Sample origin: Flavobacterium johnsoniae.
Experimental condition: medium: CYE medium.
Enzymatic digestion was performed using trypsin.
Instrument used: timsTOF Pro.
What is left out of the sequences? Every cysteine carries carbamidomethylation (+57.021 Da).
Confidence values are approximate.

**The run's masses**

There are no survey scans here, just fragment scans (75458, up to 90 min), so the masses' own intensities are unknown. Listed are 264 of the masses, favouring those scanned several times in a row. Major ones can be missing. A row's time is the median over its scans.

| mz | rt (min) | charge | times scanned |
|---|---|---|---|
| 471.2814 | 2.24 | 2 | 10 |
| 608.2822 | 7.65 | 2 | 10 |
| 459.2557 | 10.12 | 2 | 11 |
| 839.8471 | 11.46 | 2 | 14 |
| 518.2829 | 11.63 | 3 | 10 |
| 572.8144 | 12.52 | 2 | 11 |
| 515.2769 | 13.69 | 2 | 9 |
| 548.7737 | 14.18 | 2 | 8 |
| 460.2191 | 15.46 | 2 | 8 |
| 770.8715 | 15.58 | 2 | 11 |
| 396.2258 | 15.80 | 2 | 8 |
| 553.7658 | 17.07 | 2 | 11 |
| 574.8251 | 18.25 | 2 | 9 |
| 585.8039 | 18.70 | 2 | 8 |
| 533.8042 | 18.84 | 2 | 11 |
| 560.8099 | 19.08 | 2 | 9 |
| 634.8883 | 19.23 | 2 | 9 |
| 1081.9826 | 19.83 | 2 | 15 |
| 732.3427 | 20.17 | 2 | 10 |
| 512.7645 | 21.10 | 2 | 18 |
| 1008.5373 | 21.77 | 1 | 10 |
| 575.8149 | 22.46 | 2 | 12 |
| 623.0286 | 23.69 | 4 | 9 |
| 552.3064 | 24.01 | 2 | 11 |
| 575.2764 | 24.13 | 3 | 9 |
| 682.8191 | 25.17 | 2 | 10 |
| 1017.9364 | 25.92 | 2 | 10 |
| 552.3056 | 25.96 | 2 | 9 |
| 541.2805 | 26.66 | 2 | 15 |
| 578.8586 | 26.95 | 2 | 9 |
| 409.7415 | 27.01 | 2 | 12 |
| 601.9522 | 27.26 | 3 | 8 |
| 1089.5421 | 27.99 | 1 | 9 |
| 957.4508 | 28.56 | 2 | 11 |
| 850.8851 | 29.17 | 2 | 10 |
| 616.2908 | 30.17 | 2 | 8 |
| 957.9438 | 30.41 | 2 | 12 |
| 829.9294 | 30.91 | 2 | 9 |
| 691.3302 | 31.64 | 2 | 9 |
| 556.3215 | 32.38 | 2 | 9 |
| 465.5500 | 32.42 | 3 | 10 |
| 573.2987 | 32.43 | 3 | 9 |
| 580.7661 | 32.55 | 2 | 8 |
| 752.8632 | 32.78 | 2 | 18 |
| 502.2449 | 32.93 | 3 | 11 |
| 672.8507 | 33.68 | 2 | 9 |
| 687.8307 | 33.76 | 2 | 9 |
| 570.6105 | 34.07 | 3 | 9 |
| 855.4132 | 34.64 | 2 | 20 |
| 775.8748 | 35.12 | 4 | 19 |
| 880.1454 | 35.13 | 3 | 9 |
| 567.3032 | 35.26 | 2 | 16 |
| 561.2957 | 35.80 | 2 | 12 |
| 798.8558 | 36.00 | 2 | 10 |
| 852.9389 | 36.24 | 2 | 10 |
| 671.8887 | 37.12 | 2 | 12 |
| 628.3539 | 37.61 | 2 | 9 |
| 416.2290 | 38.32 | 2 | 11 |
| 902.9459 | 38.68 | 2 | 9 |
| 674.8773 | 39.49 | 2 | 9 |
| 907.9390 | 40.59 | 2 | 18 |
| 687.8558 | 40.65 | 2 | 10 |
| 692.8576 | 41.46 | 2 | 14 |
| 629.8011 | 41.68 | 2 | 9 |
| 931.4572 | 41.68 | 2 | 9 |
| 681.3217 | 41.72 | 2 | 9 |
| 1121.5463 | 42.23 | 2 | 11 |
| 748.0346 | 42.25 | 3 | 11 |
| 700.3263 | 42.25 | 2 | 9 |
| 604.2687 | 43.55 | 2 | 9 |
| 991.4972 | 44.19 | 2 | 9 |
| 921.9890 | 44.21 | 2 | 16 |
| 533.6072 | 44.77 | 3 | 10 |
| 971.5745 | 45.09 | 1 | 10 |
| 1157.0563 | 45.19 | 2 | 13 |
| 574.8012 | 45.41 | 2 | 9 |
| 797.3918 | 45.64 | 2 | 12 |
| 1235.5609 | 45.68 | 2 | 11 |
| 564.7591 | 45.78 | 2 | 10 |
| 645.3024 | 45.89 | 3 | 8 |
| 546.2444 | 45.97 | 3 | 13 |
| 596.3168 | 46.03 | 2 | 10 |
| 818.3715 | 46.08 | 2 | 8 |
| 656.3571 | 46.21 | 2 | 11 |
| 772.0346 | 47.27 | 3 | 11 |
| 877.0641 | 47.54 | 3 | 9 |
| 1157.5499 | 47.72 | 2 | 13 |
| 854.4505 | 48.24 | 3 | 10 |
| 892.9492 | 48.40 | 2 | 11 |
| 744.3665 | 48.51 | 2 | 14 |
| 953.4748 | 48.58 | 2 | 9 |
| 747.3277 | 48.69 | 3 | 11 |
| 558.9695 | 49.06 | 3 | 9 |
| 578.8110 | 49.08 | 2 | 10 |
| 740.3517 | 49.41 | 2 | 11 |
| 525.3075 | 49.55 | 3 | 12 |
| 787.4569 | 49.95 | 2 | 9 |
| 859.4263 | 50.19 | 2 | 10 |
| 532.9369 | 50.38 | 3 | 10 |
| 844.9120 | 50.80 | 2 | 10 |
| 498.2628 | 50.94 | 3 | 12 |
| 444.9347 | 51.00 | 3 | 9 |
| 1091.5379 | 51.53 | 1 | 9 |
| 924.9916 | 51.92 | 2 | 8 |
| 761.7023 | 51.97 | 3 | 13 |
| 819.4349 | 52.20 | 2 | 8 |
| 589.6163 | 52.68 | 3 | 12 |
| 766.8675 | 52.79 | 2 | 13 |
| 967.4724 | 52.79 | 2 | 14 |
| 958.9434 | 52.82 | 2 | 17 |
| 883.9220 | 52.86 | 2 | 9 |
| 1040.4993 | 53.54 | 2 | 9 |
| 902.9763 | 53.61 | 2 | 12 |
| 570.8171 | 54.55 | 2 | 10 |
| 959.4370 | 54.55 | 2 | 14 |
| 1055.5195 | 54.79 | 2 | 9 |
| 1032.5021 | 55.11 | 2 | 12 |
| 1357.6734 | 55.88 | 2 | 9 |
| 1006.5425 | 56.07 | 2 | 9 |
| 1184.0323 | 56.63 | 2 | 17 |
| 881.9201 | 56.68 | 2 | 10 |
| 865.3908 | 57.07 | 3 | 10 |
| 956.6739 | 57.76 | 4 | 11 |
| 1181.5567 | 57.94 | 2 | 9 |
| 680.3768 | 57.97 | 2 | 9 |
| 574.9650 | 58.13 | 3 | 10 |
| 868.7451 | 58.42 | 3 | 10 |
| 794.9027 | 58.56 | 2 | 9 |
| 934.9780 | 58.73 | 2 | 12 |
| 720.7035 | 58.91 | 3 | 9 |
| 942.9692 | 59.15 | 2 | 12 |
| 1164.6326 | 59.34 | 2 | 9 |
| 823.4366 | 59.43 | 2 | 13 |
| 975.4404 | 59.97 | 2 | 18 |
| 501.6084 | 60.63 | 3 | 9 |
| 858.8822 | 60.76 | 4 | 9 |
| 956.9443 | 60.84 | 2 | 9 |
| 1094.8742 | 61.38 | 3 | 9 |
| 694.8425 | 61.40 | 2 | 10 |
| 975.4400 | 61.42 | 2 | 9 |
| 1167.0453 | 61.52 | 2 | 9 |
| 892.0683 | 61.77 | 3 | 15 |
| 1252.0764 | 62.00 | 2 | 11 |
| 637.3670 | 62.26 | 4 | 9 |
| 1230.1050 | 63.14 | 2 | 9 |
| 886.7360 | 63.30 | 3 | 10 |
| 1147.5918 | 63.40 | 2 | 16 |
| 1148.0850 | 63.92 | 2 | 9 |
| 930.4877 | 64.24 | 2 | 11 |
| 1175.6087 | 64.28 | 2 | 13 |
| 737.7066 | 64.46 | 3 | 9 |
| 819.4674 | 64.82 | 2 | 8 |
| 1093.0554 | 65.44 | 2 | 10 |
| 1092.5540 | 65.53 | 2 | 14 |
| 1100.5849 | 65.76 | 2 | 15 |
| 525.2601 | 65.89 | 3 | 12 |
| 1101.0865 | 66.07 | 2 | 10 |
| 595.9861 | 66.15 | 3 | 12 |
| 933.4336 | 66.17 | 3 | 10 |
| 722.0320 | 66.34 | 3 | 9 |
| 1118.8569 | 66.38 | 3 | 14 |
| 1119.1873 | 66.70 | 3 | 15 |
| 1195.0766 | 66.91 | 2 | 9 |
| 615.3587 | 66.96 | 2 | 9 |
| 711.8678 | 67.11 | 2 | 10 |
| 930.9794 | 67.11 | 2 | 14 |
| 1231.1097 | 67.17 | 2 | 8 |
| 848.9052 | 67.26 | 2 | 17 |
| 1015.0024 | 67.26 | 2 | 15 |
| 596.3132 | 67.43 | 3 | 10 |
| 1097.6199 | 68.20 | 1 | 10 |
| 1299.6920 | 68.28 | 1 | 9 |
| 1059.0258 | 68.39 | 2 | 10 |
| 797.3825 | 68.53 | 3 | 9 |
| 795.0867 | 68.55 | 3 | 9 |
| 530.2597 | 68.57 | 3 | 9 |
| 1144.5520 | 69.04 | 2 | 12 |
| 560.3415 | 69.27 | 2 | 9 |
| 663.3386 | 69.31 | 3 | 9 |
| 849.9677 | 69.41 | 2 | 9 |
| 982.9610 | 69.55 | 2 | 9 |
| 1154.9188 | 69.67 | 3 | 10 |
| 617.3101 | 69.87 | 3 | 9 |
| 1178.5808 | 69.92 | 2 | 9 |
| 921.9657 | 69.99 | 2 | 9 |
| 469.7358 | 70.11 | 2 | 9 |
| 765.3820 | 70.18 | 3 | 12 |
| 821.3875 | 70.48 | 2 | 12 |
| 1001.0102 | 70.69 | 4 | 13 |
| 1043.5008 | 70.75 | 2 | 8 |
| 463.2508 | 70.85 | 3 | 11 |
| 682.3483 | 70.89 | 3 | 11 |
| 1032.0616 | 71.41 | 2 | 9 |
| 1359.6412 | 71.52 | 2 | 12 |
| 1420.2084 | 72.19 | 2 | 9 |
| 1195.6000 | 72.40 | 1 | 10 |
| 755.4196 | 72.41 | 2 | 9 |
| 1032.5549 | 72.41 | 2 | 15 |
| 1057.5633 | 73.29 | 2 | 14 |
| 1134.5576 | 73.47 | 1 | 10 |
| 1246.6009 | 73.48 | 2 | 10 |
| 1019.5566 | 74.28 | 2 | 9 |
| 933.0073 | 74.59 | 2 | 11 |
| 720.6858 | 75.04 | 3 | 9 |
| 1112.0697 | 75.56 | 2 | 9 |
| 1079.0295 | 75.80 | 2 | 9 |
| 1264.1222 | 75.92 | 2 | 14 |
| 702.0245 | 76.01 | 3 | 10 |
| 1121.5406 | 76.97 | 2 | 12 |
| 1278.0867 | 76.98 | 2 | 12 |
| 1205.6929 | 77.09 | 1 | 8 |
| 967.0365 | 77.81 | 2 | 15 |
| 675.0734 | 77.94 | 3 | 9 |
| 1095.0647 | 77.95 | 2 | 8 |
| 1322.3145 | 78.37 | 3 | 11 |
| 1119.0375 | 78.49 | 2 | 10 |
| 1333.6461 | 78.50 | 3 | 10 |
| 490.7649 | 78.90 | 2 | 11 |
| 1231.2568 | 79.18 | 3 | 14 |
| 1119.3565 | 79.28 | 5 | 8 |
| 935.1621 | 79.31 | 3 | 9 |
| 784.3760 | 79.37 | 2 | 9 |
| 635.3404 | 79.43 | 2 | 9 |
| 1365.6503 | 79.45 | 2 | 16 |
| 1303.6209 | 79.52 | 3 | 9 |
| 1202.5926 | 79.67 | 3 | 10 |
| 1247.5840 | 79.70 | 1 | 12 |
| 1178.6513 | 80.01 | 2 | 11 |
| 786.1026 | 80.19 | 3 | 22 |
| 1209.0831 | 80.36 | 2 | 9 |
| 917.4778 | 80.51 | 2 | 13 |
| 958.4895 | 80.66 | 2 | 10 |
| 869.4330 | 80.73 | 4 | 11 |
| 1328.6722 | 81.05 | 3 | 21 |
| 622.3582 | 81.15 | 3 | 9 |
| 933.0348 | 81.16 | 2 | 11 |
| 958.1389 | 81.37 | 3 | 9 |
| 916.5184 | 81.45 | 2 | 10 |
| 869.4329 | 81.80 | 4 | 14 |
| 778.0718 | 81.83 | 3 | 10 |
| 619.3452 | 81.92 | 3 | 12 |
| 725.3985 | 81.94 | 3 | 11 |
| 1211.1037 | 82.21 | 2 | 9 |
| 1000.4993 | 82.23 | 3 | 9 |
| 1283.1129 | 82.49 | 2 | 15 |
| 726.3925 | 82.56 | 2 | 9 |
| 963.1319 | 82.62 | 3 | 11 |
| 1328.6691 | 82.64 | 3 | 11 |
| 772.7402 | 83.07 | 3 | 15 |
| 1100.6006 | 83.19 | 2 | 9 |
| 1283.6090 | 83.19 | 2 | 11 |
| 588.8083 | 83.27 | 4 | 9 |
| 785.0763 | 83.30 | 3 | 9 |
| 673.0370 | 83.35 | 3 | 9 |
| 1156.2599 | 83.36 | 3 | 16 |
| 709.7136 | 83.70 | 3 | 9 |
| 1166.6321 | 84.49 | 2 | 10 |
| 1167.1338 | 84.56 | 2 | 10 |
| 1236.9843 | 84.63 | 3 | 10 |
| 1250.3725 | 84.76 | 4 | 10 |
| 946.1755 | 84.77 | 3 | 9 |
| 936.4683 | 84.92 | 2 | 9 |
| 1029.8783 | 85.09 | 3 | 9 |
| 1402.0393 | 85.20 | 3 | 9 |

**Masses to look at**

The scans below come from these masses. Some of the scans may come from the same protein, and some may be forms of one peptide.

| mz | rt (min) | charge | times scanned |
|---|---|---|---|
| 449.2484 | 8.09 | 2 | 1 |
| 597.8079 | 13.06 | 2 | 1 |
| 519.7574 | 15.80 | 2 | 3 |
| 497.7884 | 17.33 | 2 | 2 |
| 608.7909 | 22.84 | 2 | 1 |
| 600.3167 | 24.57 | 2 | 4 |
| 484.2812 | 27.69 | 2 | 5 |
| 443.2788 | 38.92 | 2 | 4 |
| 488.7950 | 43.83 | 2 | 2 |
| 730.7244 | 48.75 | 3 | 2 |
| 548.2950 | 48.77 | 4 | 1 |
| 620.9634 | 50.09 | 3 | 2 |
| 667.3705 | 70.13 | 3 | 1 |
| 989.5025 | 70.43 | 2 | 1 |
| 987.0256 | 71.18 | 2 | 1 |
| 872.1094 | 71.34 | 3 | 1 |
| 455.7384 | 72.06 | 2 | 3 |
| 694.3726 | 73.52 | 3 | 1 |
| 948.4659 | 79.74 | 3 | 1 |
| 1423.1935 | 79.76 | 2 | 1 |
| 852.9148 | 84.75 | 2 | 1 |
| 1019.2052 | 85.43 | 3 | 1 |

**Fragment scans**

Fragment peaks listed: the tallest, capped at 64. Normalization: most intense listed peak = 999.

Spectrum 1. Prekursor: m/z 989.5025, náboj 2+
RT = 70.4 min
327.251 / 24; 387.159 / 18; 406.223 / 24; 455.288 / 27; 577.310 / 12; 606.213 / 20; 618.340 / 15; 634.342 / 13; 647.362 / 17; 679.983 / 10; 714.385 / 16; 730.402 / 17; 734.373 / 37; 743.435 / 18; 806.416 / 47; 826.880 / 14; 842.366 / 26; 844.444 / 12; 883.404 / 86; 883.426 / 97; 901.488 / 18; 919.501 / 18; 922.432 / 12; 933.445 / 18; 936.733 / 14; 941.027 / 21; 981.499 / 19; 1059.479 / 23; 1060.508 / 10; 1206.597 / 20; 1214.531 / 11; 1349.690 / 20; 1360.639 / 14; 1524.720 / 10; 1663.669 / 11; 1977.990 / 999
Explained peaks: 455.288 [b4]; 714.385 [y5]; 806.416 [b7]; 826.880 [y13^2]; 883.426 [y14^2]; 901.488 [b8-H2O]; 919.501 [b8]; 1360.639 [y11]; 1977.990 [prec]
Leading candidate: IVLEYGMLSEEKFYEK
P(correct): 0.90
Also possible: none

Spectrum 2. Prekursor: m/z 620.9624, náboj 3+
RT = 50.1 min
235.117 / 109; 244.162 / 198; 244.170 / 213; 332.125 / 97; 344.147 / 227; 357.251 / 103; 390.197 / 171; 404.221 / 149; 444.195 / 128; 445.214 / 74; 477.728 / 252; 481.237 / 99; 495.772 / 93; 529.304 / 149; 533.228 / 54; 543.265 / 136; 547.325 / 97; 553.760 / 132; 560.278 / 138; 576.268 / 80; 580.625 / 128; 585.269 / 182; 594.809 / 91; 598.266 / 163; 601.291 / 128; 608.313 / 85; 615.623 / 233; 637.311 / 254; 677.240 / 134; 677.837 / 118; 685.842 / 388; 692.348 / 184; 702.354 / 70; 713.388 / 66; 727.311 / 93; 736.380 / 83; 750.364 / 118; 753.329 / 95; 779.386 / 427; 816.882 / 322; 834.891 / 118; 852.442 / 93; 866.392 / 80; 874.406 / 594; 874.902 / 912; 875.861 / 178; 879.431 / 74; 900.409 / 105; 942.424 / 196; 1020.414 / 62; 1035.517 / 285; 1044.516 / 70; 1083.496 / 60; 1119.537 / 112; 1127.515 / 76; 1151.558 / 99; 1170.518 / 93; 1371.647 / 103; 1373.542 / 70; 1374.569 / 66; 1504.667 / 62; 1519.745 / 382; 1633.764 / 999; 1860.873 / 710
Explained peaks: 244.162 [y2]; 344.147 [b3]; 357.251 [y3]; 390.197 [y7^2]; 477.728 [b9^2]; 481.237 [y9-NH3^2]; 529.304 [y5]; 533.228 [b10-NH3^2]; 560.278 [y11-NH3^2]; 576.268 [b11-H2O^2]; 585.269 [b11^2]; 637.311 [y12^2]; 685.842 [y13^2]; 692.348 [y6]; 750.364 [y14-H2O^2]; 779.386 [y7]; 816.882 [y15^2]; 874.406 [y16^2]; 874.902 [y16^2 M+1]; 1035.517 [y10]; 1119.537 [y11-NH3]; 1860.873 [prec]
Leading candidate: LDDFPHTGAQSYGDLPK
P(correct): 0.99
Also possible: none

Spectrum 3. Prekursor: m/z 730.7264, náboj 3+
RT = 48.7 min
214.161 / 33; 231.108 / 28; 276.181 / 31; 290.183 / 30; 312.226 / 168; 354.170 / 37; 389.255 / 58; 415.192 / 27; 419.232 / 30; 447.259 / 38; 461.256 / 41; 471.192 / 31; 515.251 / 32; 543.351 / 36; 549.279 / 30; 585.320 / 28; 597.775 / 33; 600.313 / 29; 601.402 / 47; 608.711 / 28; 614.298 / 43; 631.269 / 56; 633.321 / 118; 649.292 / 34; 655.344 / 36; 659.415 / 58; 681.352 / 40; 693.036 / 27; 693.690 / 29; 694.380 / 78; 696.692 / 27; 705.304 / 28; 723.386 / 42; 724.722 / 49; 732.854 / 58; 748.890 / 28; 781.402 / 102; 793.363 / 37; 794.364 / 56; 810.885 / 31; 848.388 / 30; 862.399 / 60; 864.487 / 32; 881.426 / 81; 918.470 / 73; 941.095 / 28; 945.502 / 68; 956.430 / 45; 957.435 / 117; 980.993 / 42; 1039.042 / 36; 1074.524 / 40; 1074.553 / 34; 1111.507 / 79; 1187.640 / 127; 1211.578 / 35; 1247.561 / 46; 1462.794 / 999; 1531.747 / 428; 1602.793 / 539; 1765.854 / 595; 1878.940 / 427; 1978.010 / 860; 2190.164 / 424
Explained peaks: 312.226 [b3]; 415.192 [int. GNKD]; 447.259 [int. VLYA]; 515.251 [y9-NH3^2]; 659.415 [b6]; 694.380 [y6]; 724.722 [prec-H2O^3]; 918.470 [y8]; 980.993 [y18-NH3^2]; 1039.042 [y19^2]; 1531.747 [y14]; 1602.793 [y15]; 1765.854 [y16]; 1878.940 [y17]; 1978.010 [y18]; 2190.164 [prec]
Leading candidate: LVVLYAGNKDAQHSYIEAAK
P(correct): 0.90
Also possible: none

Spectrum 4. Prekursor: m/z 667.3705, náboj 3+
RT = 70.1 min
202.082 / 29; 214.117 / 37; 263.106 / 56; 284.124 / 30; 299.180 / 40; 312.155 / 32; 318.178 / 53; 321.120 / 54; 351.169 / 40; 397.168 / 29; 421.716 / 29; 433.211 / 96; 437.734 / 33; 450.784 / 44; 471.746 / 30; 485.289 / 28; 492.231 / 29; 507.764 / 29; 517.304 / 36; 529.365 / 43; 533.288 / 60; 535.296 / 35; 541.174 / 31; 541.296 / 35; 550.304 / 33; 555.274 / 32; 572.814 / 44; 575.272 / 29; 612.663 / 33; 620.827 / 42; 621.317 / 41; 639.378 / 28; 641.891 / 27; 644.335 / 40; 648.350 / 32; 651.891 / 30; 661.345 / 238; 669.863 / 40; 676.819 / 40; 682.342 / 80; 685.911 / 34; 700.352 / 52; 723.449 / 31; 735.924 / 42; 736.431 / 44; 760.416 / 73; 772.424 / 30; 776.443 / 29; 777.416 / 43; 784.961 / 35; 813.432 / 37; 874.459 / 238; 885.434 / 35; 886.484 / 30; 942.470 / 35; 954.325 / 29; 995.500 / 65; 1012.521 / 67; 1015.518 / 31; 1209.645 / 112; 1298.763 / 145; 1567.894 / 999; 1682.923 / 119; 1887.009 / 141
Explained peaks: 284.124 [int. APD]; 318.178 [b3]; 433.211 [b4]; 529.365 [y5]; 723.449 [y7]; 735.924 [y14^2]; 736.431 [y14^2 M+1]; 1298.763 [y12]; 1567.894 [y15]; 1682.923 [y16]; 1887.009 [y18]
Leading candidate: LGFDPTAPDLHLGHAVVLK
P(correct): 0.90
Also possible: none
Probable co-eluting peptide: EALKEEIEAINVQLSEGK (3+), giving 700.352 [b6]; 760.416 [y7]; 813.432 [b7]; 874.459 [y8]

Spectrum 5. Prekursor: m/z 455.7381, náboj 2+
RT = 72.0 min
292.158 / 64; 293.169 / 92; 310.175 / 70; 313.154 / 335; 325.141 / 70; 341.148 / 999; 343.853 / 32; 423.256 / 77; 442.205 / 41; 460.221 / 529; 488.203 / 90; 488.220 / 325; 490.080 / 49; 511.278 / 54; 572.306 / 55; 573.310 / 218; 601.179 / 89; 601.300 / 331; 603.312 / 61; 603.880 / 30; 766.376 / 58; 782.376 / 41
Explained peaks: none
Leading candidate: none found

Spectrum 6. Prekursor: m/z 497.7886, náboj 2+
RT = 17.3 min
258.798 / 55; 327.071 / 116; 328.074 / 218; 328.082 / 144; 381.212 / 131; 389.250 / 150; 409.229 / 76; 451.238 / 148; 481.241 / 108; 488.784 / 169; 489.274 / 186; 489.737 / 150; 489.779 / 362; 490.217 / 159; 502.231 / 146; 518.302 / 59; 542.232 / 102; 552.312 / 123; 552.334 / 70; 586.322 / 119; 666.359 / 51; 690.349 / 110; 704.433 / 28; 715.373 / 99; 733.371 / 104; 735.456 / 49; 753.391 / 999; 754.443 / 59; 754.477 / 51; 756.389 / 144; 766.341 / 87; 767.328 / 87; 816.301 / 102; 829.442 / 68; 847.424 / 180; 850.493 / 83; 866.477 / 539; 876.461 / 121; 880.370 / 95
Explained peaks: 389.250 [y3]; 488.784 [prec-H2O^2]; 489.274 [prec-NH3^2]; 552.312 [y4]; 666.359 [y5]; 753.391 [y6]; 866.477 [y7]
Leading candidate: KISNYITR
P(correct): 0.99
Also possible: none

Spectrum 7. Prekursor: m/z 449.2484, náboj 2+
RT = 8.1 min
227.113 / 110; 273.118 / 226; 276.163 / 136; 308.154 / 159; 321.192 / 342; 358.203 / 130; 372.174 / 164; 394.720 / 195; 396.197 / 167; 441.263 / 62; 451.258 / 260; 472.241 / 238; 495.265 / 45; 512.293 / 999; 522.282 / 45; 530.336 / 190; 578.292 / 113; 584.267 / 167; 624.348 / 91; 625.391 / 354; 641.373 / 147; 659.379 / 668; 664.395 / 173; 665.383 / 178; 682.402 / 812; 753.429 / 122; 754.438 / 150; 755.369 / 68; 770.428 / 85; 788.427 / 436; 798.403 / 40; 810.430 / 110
Explained peaks: 273.118 [b4]; 276.163 [y2]; 396.197 [y3-NH3]; 495.265 [y4-NH3]; 512.293 [y4]; 664.395 [y6-H2O]; 665.383 [y6-NH3]; 682.402 [y6]; 753.429 [y7]
Leading candidate: SGAGIVHTR
P(correct): 0.99
Also possible: none

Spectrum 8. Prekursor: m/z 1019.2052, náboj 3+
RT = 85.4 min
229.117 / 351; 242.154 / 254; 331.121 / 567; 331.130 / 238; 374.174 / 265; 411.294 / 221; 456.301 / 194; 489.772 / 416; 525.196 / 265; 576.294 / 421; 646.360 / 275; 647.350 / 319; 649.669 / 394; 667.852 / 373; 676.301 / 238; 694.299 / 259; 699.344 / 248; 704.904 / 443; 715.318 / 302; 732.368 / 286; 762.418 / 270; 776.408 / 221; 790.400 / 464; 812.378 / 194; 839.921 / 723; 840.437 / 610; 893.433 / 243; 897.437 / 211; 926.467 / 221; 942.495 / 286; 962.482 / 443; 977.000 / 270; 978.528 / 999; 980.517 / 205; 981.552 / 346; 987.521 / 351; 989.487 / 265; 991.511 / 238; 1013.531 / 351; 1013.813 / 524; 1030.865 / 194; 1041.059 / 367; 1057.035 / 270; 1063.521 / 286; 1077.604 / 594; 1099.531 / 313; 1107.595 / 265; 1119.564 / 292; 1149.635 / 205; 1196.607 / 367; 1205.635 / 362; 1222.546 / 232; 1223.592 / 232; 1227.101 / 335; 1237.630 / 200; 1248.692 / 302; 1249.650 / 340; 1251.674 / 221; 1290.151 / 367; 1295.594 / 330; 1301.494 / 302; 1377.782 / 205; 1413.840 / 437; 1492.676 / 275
Explained peaks: 242.154 [b2]; 489.772 [y8^2]; 646.360 [b5]; 978.528 [y8]; 987.521 [b8]; 1077.604 [y9]; 1196.607 [y21-NH3^2]; 1249.650 [b10]
Leading candidate: IQLYQNQVYVTDNVEGIVPEFLTMLK selected as M+1
P(correct): 0.60
Also possible: something else, 0.40

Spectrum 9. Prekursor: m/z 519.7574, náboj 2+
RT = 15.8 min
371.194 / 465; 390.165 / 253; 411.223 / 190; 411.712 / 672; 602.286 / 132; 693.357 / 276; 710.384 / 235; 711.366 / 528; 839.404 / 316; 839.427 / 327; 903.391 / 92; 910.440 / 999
Explained peaks: 371.194 [int. AEAV]; 411.223 [y3]; 693.357 [y6-NH3]; 710.384 [y6]; 839.404 [y7]; 910.440 [y8]
Leading candidate: GAAEAVEYTK
P(correct): 0.90
Also possible: none

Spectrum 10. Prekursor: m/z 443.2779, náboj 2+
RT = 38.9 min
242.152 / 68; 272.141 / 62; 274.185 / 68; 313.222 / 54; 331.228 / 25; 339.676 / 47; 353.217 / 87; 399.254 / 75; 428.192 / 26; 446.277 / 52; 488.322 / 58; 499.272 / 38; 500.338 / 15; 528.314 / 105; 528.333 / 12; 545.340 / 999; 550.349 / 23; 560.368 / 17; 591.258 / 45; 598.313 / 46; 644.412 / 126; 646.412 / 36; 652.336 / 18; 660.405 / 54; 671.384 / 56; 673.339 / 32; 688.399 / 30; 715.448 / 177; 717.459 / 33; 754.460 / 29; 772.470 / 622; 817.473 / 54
Explained peaks: 242.152 [b3]; 274.185 [y2]; 488.322 [y4]; 528.314 [y5-NH3]; 545.340 [y5]; 644.412 [y6]; 715.448 [y7]; 754.460 [y8-H2O]; 772.470 [y8]
Leading candidate: LGAVGTIVR
P(correct): 0.99
Also possible: none

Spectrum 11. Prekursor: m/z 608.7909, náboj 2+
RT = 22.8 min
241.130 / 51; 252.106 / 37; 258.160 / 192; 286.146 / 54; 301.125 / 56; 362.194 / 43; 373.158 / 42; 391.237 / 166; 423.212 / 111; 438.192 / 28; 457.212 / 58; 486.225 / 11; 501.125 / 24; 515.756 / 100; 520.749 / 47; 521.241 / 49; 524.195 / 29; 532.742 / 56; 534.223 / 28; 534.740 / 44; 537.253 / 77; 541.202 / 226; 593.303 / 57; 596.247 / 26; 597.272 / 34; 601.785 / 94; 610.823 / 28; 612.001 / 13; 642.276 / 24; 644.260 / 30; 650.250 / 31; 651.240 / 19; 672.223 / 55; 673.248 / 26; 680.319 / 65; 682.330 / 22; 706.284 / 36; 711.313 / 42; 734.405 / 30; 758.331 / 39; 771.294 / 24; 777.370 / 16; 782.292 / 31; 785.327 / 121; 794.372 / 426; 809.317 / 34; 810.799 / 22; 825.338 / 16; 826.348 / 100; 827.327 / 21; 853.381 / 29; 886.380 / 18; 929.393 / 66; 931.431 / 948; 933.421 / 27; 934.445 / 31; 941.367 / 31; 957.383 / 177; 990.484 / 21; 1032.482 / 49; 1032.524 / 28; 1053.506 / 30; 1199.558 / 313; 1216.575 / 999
Explained peaks: 258.160 [a2]; 391.237 [y3]; 423.212 [b3]; 457.212 [y8-H2O^2]; 515.756 [y9^2]; 537.253 [b4]; 593.303 [y5]; 680.319 [y6]; 711.313 [b6]; 794.372 [y7]; 809.317 [b7-NH3]; 826.348 [b7]; 929.393 [a8]; 931.431 [y8]; 957.383 [b8]; 1216.575 [prec]
Leading candidate: WVHNSSDMIK
P(correct): 0.99
Also possible: none

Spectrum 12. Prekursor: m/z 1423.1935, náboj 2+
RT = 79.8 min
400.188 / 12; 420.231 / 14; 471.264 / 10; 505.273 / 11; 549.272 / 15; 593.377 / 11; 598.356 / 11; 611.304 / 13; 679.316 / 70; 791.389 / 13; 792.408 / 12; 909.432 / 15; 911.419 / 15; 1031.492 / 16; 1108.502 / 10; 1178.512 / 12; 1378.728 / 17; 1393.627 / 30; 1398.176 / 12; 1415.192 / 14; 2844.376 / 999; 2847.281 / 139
Explained peaks: 549.272 [b5]; 679.316 [y5]; 791.389 [b7]; 1108.502 [b10]; 1178.512 [b11-NH3]; 1378.728 [y11]
Leading candidate: AYSVQLEAMDSQAAPFIITQPEFMR selected as M+2
P(correct): 0.60
Also possible: something else, 0.40

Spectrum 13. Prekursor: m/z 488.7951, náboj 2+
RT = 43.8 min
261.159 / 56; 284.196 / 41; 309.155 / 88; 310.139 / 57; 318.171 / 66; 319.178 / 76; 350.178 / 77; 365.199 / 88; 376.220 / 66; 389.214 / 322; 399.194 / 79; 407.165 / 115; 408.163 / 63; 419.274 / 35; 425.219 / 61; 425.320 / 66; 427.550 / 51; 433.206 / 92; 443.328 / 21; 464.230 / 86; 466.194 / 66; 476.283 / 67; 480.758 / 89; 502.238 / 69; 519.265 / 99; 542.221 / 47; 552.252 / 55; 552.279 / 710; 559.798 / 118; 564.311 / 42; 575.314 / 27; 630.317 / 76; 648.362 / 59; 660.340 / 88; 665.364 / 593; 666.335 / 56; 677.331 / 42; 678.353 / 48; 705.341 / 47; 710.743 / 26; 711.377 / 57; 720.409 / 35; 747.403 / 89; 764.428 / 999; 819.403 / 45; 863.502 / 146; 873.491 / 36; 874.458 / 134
Relative to scan 3, this peptide measures about 1213.58 Da lighter. Shifted by that mass: that scan's y14 to 318.171 (y3 here), y15 to 389.214 (y4 here), y16 to 552.279 (y5 here), y17 to 665.364 (y6 here), y18 to 764.428 (y7 here).
Explained peaks: 261.159 [y2]; 318.171 [y3]; 389.214 [y4]; 425.320 [b4]; 552.279 [y5]; 665.364 [y6]; 747.403 [y7-NH3]; 764.428 [y7]; 863.502 [y8]
Leading candidate: LVVLYAGNK
P(correct): 0.99
Also possible: none

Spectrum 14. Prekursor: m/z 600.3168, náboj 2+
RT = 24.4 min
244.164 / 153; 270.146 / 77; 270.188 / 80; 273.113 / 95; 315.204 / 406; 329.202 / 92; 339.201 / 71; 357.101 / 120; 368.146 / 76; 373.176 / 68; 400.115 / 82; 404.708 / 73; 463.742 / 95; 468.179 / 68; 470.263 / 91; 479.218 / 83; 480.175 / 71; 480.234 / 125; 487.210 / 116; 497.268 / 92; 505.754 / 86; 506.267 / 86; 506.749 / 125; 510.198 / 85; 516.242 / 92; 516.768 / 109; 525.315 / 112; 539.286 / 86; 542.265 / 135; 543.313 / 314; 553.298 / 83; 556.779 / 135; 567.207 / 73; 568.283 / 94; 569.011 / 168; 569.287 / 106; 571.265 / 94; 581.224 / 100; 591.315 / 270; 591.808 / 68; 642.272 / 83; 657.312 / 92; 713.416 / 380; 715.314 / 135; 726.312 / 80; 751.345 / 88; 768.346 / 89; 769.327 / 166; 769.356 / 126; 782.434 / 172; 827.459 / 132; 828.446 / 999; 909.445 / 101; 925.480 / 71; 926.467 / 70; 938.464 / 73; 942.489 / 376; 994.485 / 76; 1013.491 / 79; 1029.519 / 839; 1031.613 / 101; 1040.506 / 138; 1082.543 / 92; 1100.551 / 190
Explained peaks: 244.164 [y2]; 315.204 [y3]; 487.210 [b5]; 506.267 [y10-H2O^2]; 506.749 [y10-NH3^2]; 542.265 [y11-NH3^2]; 543.313 [y5]; 591.315 [prec-H2O^2]; 591.808 [prec-NH3^2]; 657.312 [b7]; 713.416 [y7]; 768.346 [b8-H2O]; 769.327 [b8-NH3]; 828.446 [y8]; 938.464 [b10-H2O]; 942.489 [y9]; 1029.519 [y10]; 1082.543 [y11-H2O]; 1100.551 [y11]
Leading candidate: VASNN(deam)GIEVAPK
P(correct): 0.90
Also possible: VASN(deam)NGIEVAPK, 0.10
Localization is not certain.

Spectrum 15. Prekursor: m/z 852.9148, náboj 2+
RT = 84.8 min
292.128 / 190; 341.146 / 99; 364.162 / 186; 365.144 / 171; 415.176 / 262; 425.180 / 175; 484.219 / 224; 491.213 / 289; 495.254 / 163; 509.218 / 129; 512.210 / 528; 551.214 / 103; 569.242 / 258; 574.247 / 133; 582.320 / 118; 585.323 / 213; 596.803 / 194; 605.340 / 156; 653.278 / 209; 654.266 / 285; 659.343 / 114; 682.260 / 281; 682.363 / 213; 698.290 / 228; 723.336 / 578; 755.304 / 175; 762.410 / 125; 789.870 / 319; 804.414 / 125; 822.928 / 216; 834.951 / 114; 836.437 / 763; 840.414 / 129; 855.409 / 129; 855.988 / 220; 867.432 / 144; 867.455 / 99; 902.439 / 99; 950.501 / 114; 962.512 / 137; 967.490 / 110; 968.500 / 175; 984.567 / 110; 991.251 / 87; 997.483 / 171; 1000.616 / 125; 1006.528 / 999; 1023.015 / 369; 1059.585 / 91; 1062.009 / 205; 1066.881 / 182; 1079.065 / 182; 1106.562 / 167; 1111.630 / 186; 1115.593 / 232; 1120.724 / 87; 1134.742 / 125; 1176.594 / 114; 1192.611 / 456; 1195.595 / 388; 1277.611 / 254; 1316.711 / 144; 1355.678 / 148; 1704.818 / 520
Explained peaks: none
Leading candidate: unassigned
Part of the spectrum fits: SGFGYWGILNNNAYK (2+), giving 292.128 [b3]; 495.254 [y4]; 512.210 [b5]; 698.290 [b6]; 1006.528 [y9]; 1192.611 [y10]; 1355.678 [y11]

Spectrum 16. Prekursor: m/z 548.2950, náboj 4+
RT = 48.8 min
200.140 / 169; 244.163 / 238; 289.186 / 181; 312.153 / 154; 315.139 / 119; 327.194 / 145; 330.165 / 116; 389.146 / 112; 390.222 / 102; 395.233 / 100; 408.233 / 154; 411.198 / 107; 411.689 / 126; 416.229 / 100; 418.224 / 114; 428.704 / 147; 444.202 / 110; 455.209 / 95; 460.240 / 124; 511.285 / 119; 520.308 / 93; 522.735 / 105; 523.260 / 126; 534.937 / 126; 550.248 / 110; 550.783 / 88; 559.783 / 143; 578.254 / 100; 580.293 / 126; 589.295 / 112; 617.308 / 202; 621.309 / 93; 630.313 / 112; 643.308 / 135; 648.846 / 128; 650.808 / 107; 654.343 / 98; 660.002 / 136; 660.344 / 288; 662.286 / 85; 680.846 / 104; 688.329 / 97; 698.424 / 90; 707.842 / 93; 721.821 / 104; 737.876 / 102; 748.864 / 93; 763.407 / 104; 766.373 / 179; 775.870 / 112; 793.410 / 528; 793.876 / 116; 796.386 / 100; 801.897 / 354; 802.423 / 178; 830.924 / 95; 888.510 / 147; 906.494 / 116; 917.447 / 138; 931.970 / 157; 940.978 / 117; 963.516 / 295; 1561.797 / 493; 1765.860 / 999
Explained peaks: 200.140 [y2-H2O]; 289.186 [y3]; 418.224 [y4]; 534.937 [y15^3]; 550.783 [y10-NH3^2]; 589.295 [y16^3]; 660.002 [y18^3]; 680.846 [y12^2]; 698.424 [b7-H2O]; 737.876 [y13^2]; 763.407 [y7-H2O]; 766.373 [y14^2]; 801.897 [y15^2]; 1765.860 [y16]
Leading candidate: LVVLYAGNKDAQHSYIEAAK
P(correct): 0.90
Also possible: none
Probable co-eluting peptide: MGLGSEIYPK (2+), giving 244.163 [y2]; 688.329 [b7]; 793.410 [y7]; 906.494 [y8]; 963.516 [y9]

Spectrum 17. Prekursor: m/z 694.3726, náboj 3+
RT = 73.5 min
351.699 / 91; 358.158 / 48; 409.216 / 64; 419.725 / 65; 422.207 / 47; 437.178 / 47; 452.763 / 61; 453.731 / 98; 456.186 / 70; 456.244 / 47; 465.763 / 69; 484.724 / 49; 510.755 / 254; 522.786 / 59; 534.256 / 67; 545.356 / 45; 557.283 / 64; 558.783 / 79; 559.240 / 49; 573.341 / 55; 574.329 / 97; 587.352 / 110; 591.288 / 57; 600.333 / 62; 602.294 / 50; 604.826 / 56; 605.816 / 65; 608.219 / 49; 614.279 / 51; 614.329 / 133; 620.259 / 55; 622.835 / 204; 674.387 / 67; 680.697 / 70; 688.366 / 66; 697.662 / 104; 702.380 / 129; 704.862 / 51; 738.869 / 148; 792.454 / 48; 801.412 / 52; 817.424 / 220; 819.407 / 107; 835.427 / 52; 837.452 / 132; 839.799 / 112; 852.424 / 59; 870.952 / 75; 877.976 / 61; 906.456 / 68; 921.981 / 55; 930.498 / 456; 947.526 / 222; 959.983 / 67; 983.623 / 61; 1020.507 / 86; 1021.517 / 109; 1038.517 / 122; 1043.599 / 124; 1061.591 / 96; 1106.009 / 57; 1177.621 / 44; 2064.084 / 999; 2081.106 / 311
Explained peaks: none
Leading candidate: not identified

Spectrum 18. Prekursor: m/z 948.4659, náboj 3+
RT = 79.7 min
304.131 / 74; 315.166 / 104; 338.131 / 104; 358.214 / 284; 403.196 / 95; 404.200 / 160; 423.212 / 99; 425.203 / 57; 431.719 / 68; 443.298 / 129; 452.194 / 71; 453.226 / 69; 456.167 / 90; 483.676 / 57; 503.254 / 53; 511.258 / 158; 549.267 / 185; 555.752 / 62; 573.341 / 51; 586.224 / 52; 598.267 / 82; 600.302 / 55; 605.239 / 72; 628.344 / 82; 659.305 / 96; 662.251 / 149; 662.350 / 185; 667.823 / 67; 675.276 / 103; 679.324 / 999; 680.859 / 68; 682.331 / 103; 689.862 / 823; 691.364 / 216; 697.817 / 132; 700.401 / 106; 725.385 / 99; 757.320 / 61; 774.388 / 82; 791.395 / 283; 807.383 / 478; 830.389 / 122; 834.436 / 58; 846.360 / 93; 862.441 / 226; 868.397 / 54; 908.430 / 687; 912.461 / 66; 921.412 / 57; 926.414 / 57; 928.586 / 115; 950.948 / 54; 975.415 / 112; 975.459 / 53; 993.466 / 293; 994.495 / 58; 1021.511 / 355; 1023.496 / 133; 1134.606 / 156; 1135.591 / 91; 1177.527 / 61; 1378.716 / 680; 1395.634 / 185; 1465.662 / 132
Explained peaks: 304.131 [b3-H2O]; 315.166 [int. SVQ]; 358.214 [int. PFI]; 403.196 [b4-H2O]; 404.200 [y6^2]; 453.226 [y3]; 511.258 [y8^2]; 549.267 [b5]; 662.350 [b6]; 679.324 [y5]; 680.859 [y11-H2O^2]; 689.862 [y11^2]; 700.401 [int. PFIITQ]; 725.385 [y12^2]; 791.395 [b7]; 807.383 [y6]; 834.436 [a8]; 862.441 [b8]; 908.430 [y7]; 975.459 [b9-H2O]; 993.466 [b9]; 1021.511 [y8]; 1134.606 [y9]; 1177.527 [b11-H2O]; 1378.716 [y11]; 1465.662 [b14]
Leading candidate: AYSVQLEAMDSQAAPFIITQPEFMR
P(correct): 0.99
Also possible: none

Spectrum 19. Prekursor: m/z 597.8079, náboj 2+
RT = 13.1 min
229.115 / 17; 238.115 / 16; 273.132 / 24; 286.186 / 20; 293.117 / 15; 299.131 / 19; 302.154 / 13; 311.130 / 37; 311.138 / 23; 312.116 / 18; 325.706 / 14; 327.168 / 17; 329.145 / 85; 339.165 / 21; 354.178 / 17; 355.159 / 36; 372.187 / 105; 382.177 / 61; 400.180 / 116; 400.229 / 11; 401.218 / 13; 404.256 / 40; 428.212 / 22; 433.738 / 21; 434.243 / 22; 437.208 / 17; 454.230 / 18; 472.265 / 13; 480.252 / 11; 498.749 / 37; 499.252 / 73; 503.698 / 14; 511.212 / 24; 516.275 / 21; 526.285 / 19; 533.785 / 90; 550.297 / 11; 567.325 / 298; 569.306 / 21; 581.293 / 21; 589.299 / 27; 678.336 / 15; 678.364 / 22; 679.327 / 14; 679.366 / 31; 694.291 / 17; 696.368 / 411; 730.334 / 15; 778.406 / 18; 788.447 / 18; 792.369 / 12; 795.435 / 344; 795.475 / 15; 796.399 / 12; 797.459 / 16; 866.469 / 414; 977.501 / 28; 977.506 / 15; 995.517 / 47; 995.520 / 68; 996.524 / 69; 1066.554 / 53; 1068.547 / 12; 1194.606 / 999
Compared with scan 9, this peptide measures about 156.10 Da heavier. Shifted by that mass: that scan's y3 to 567.325 (y4 here), y6 to 866.469 (y7 here), y7 to 995.517 (y8 here), y8 to 1066.554 (y9 here).
Explained peaks: 286.186 [y2-NH3]; 311.138 [b4-H2O]; 329.145 [b4]; 372.187 [a5]; 382.177 [b5-H2O]; 400.180 [b5]; 404.256 [y3]; 433.738 [y7^2]; 434.243 [y7^2 M+1]; 499.252 [b6]; 533.785 [y9^2]; 550.297 [y4-NH3]; 567.325 [y4]; 569.306 [y10^2]; 589.299 [prec-NH3^2]; 678.364 [y5-H2O]; 696.368 [y5]; 778.406 [y6-NH3]; 795.435 [y6]; 866.469 [y7]; 977.506 [y8-H2O]; 995.517 [y8]; 1066.554 [y9]; 1194.606 [prec]
Leading candidate: GAAEAVEYTKR
P(correct): 0.99
Also possible: none

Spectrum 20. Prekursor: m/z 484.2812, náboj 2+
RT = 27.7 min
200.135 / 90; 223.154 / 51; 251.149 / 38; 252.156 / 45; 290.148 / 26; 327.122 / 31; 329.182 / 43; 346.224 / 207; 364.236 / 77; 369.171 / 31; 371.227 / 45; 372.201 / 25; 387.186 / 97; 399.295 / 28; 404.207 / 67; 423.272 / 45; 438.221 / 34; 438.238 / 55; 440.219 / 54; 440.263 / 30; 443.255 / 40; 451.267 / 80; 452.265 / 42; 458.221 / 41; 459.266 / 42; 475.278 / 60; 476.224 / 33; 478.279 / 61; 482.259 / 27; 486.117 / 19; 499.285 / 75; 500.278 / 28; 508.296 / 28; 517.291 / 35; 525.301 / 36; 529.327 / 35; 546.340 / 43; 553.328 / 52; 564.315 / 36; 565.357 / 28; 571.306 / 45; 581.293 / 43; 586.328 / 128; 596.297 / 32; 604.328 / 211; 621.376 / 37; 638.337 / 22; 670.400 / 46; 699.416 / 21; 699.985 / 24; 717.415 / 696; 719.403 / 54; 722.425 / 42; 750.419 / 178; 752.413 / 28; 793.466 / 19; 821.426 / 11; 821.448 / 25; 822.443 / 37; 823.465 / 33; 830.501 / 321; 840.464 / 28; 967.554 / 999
Explained peaks: 223.154 [a2]; 251.149 [b2]; 329.182 [y3-H2O]; 346.224 [b3-H2O]; 364.236 [b3]; 371.227 [int. ISIG]; 387.186 [y4-NH3]; 404.207 [y4]; 423.272 [a4]; 451.267 [b4]; 475.278 [prec-H2O^2]; 499.285 [y5-H2O]; 500.278 [y5-NH3]; 517.291 [y5]; 546.340 [b5-H2O]; 586.328 [y6-H2O]; 604.328 [y6]; 621.376 [b6]; 699.416 [y7-H2O]; 717.415 [y7]; 750.419 [b7]; 821.448 [b8]; 830.501 [y8]; 967.554 [prec]
Leading candidate: HLISIGEAK
P(correct): 0.99
Also possible: none

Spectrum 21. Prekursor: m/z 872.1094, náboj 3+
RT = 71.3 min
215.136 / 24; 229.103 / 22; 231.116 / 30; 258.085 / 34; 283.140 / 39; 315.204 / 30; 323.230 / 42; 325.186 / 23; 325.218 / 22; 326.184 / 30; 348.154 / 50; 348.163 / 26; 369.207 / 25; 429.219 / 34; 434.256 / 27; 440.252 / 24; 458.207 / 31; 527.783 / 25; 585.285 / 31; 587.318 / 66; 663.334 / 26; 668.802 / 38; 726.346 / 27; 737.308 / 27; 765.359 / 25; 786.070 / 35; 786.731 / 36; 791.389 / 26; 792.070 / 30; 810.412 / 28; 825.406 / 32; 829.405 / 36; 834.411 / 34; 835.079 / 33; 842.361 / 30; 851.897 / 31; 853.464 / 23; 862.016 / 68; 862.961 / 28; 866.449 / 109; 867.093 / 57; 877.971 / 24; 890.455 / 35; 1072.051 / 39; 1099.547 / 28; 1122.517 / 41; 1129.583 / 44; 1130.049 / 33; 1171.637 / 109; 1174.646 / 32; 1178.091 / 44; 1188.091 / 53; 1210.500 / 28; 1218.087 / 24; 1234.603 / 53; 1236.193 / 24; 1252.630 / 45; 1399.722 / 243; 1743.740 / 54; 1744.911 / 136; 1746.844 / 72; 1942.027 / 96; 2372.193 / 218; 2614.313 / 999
Explained peaks: 215.136 [a2]; 527.783 [y9^2]; 585.285 [y10^2]; 834.411 [y22^3]; 866.449 [prec-NH3^3]; 877.971 [y15-NH3^2]; 1072.051 [y19^2]; 1129.583 [y20^2]; 1178.091 [y21-NH3^2]; 1234.603 [b22^2]; 1942.027 [y17]; 2372.193 [y21]; 2614.313 [prec]
Leading candidate: IENDNSGLTFVRVDSDHIDNLIK
P(correct): 0.90
Also possible: none
Probable co-eluting peptide: AGTLPMPAININDSVTK (2+), giving 440.252 [b5]; 663.334 [y6]; 890.455 [y8]; 1171.637 [y11]; 1399.722 [y13]

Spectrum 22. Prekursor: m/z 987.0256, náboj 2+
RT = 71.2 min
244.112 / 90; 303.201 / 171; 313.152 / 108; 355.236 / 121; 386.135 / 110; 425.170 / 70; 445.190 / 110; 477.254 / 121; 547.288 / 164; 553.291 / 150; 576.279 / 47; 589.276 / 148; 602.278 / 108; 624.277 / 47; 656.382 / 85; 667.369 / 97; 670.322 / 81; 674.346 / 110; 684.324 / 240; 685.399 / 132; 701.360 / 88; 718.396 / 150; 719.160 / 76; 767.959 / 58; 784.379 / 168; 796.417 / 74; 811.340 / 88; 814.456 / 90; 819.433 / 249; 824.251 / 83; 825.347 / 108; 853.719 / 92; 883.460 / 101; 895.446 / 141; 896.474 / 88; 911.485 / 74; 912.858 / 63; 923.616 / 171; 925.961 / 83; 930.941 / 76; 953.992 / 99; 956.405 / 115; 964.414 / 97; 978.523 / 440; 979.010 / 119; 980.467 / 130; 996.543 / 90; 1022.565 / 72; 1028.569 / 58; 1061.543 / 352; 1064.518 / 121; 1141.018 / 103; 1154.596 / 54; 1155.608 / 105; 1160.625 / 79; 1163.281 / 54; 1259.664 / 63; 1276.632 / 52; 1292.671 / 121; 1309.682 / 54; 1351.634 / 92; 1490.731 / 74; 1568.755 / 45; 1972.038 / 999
Explained peaks: 303.201 [y3]; 355.236 [b3]; 553.291 [b5-H2O]; 667.369 [b6-NH3]; 701.360 [y7-NH3]; 718.396 [y7]; 796.417 [b7-NH3]; 819.433 [y8]; 978.523 [prec-NH3^2]; 1061.543 [y10]; 1154.596 [b10]; 1160.625 [y11]
Leading candidate: QLLSELEVNQTGVCVGVK
P(correct): 0.90
Also possible: none

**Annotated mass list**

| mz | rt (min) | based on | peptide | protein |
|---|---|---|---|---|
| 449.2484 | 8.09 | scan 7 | SGAGIVHTR | VWFA domain-containing protein (A0A1M5S2Z8) |
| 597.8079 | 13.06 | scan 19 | GAAEAVEYTKR | Carboxypeptidase Q (A5FE42) |
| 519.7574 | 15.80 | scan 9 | GAAEAVEYTK | Carboxypeptidase Q (A5FE42) |
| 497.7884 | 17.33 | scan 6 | KISNYITR | Heat shock protein Hsp90 (A5FND0) |
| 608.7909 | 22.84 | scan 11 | WVHNSSDMIK | Quinol:cytochrome c oxidoreductase pentaheme cytochrome subunit (A0A1M6RBX4) |
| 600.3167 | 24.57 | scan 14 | VASNN(deam)GIEVAPK (site uncertain) | Quinol:cytochrome c oxidoreductase pentaheme cytochrome subunit (A0A1M6RBX4) |
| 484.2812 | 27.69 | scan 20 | HLISIGEAK | Heat shock protein Hsp90 (A5FND0) |
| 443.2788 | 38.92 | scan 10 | LGAVGTIVR | Carboxypeptidase Q (A5FE42) |
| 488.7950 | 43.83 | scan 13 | LVVLYAGNK | Heat shock protein Hsp90 (A5FND0) |
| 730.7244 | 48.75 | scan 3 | LVVLYAGNKDAQHSYIEAAK | Heat shock protein Hsp90 (A5FND0) |
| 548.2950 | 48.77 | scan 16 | LVVLYAGNKDAQHSYIEAAK | Heat shock protein Hsp90 (A5FND0) |
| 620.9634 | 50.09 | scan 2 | LDDFPHTGAQSYGDLPK | Carboxypeptidase Q (A5FE42) |
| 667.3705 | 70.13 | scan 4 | LGFDPTAPDLHLGHAVVLK | Tyrosine--tRNA ligase (A5FEG7) |
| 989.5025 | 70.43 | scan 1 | IVLEYGMLSEEKFYEK | Heat shock protein Hsp90 (A5FND0) |
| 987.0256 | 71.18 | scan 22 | QLLSELEVNQTGVCVGVK | Transcriptional regulator MntR (A5FLF4) |
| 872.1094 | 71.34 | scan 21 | IENDNSGLTFVRVDSDHIDNLIK | Heat shock protein Hsp90 (A5FND0) |
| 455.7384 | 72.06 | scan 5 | no label | - |
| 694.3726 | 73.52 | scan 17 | no label | - |
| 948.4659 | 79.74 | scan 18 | AYSVQLEAMDSQAAPFIITQPEFMR | Heat shock protein Hsp90 (A5FND0) |
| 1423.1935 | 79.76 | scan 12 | AYSVQLEAMDSQAAPFIITQPEFMR selected as M+2 (uncertain) | Heat shock protein Hsp90 (A5FND0), if the peptide is right |
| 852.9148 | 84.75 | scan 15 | no label | - |
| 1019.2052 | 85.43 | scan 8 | IQLYQNQVYVTDNVEGIVPEFLTMLK selected as M+1 (uncertain) | Heat shock protein Hsp90 (A5FND0), if the peptide is right |

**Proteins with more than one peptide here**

- Scans 1, 3, 6, 13, 16, 18, 20 and 21: 7 peptides of Heat shock protein Hsp90 (Fjoh_0260, A5FND0). These scans cover residues 45-53, 349-356, 382-397, 432-451, 472-494 and 522-546 of its 627 residues. Scans 8 and 12 may belong here too.
- Scans 2, 9, 10 and 19: 4 peptides of Carboxypeptidase Q (Fjoh_3518, A5FE42). These scans cover residues 60-70, 185-193 and 199-215 of its 463 residues.
- Scans 11 and 14: 2 peptides of Quinol:cytochrome c oxidoreductase pentaheme cytochrome subunit (SAMN05444388_101281, A0A1M6RBX4). These scans cover residues 94-103 and 196-207 of its 444 residues.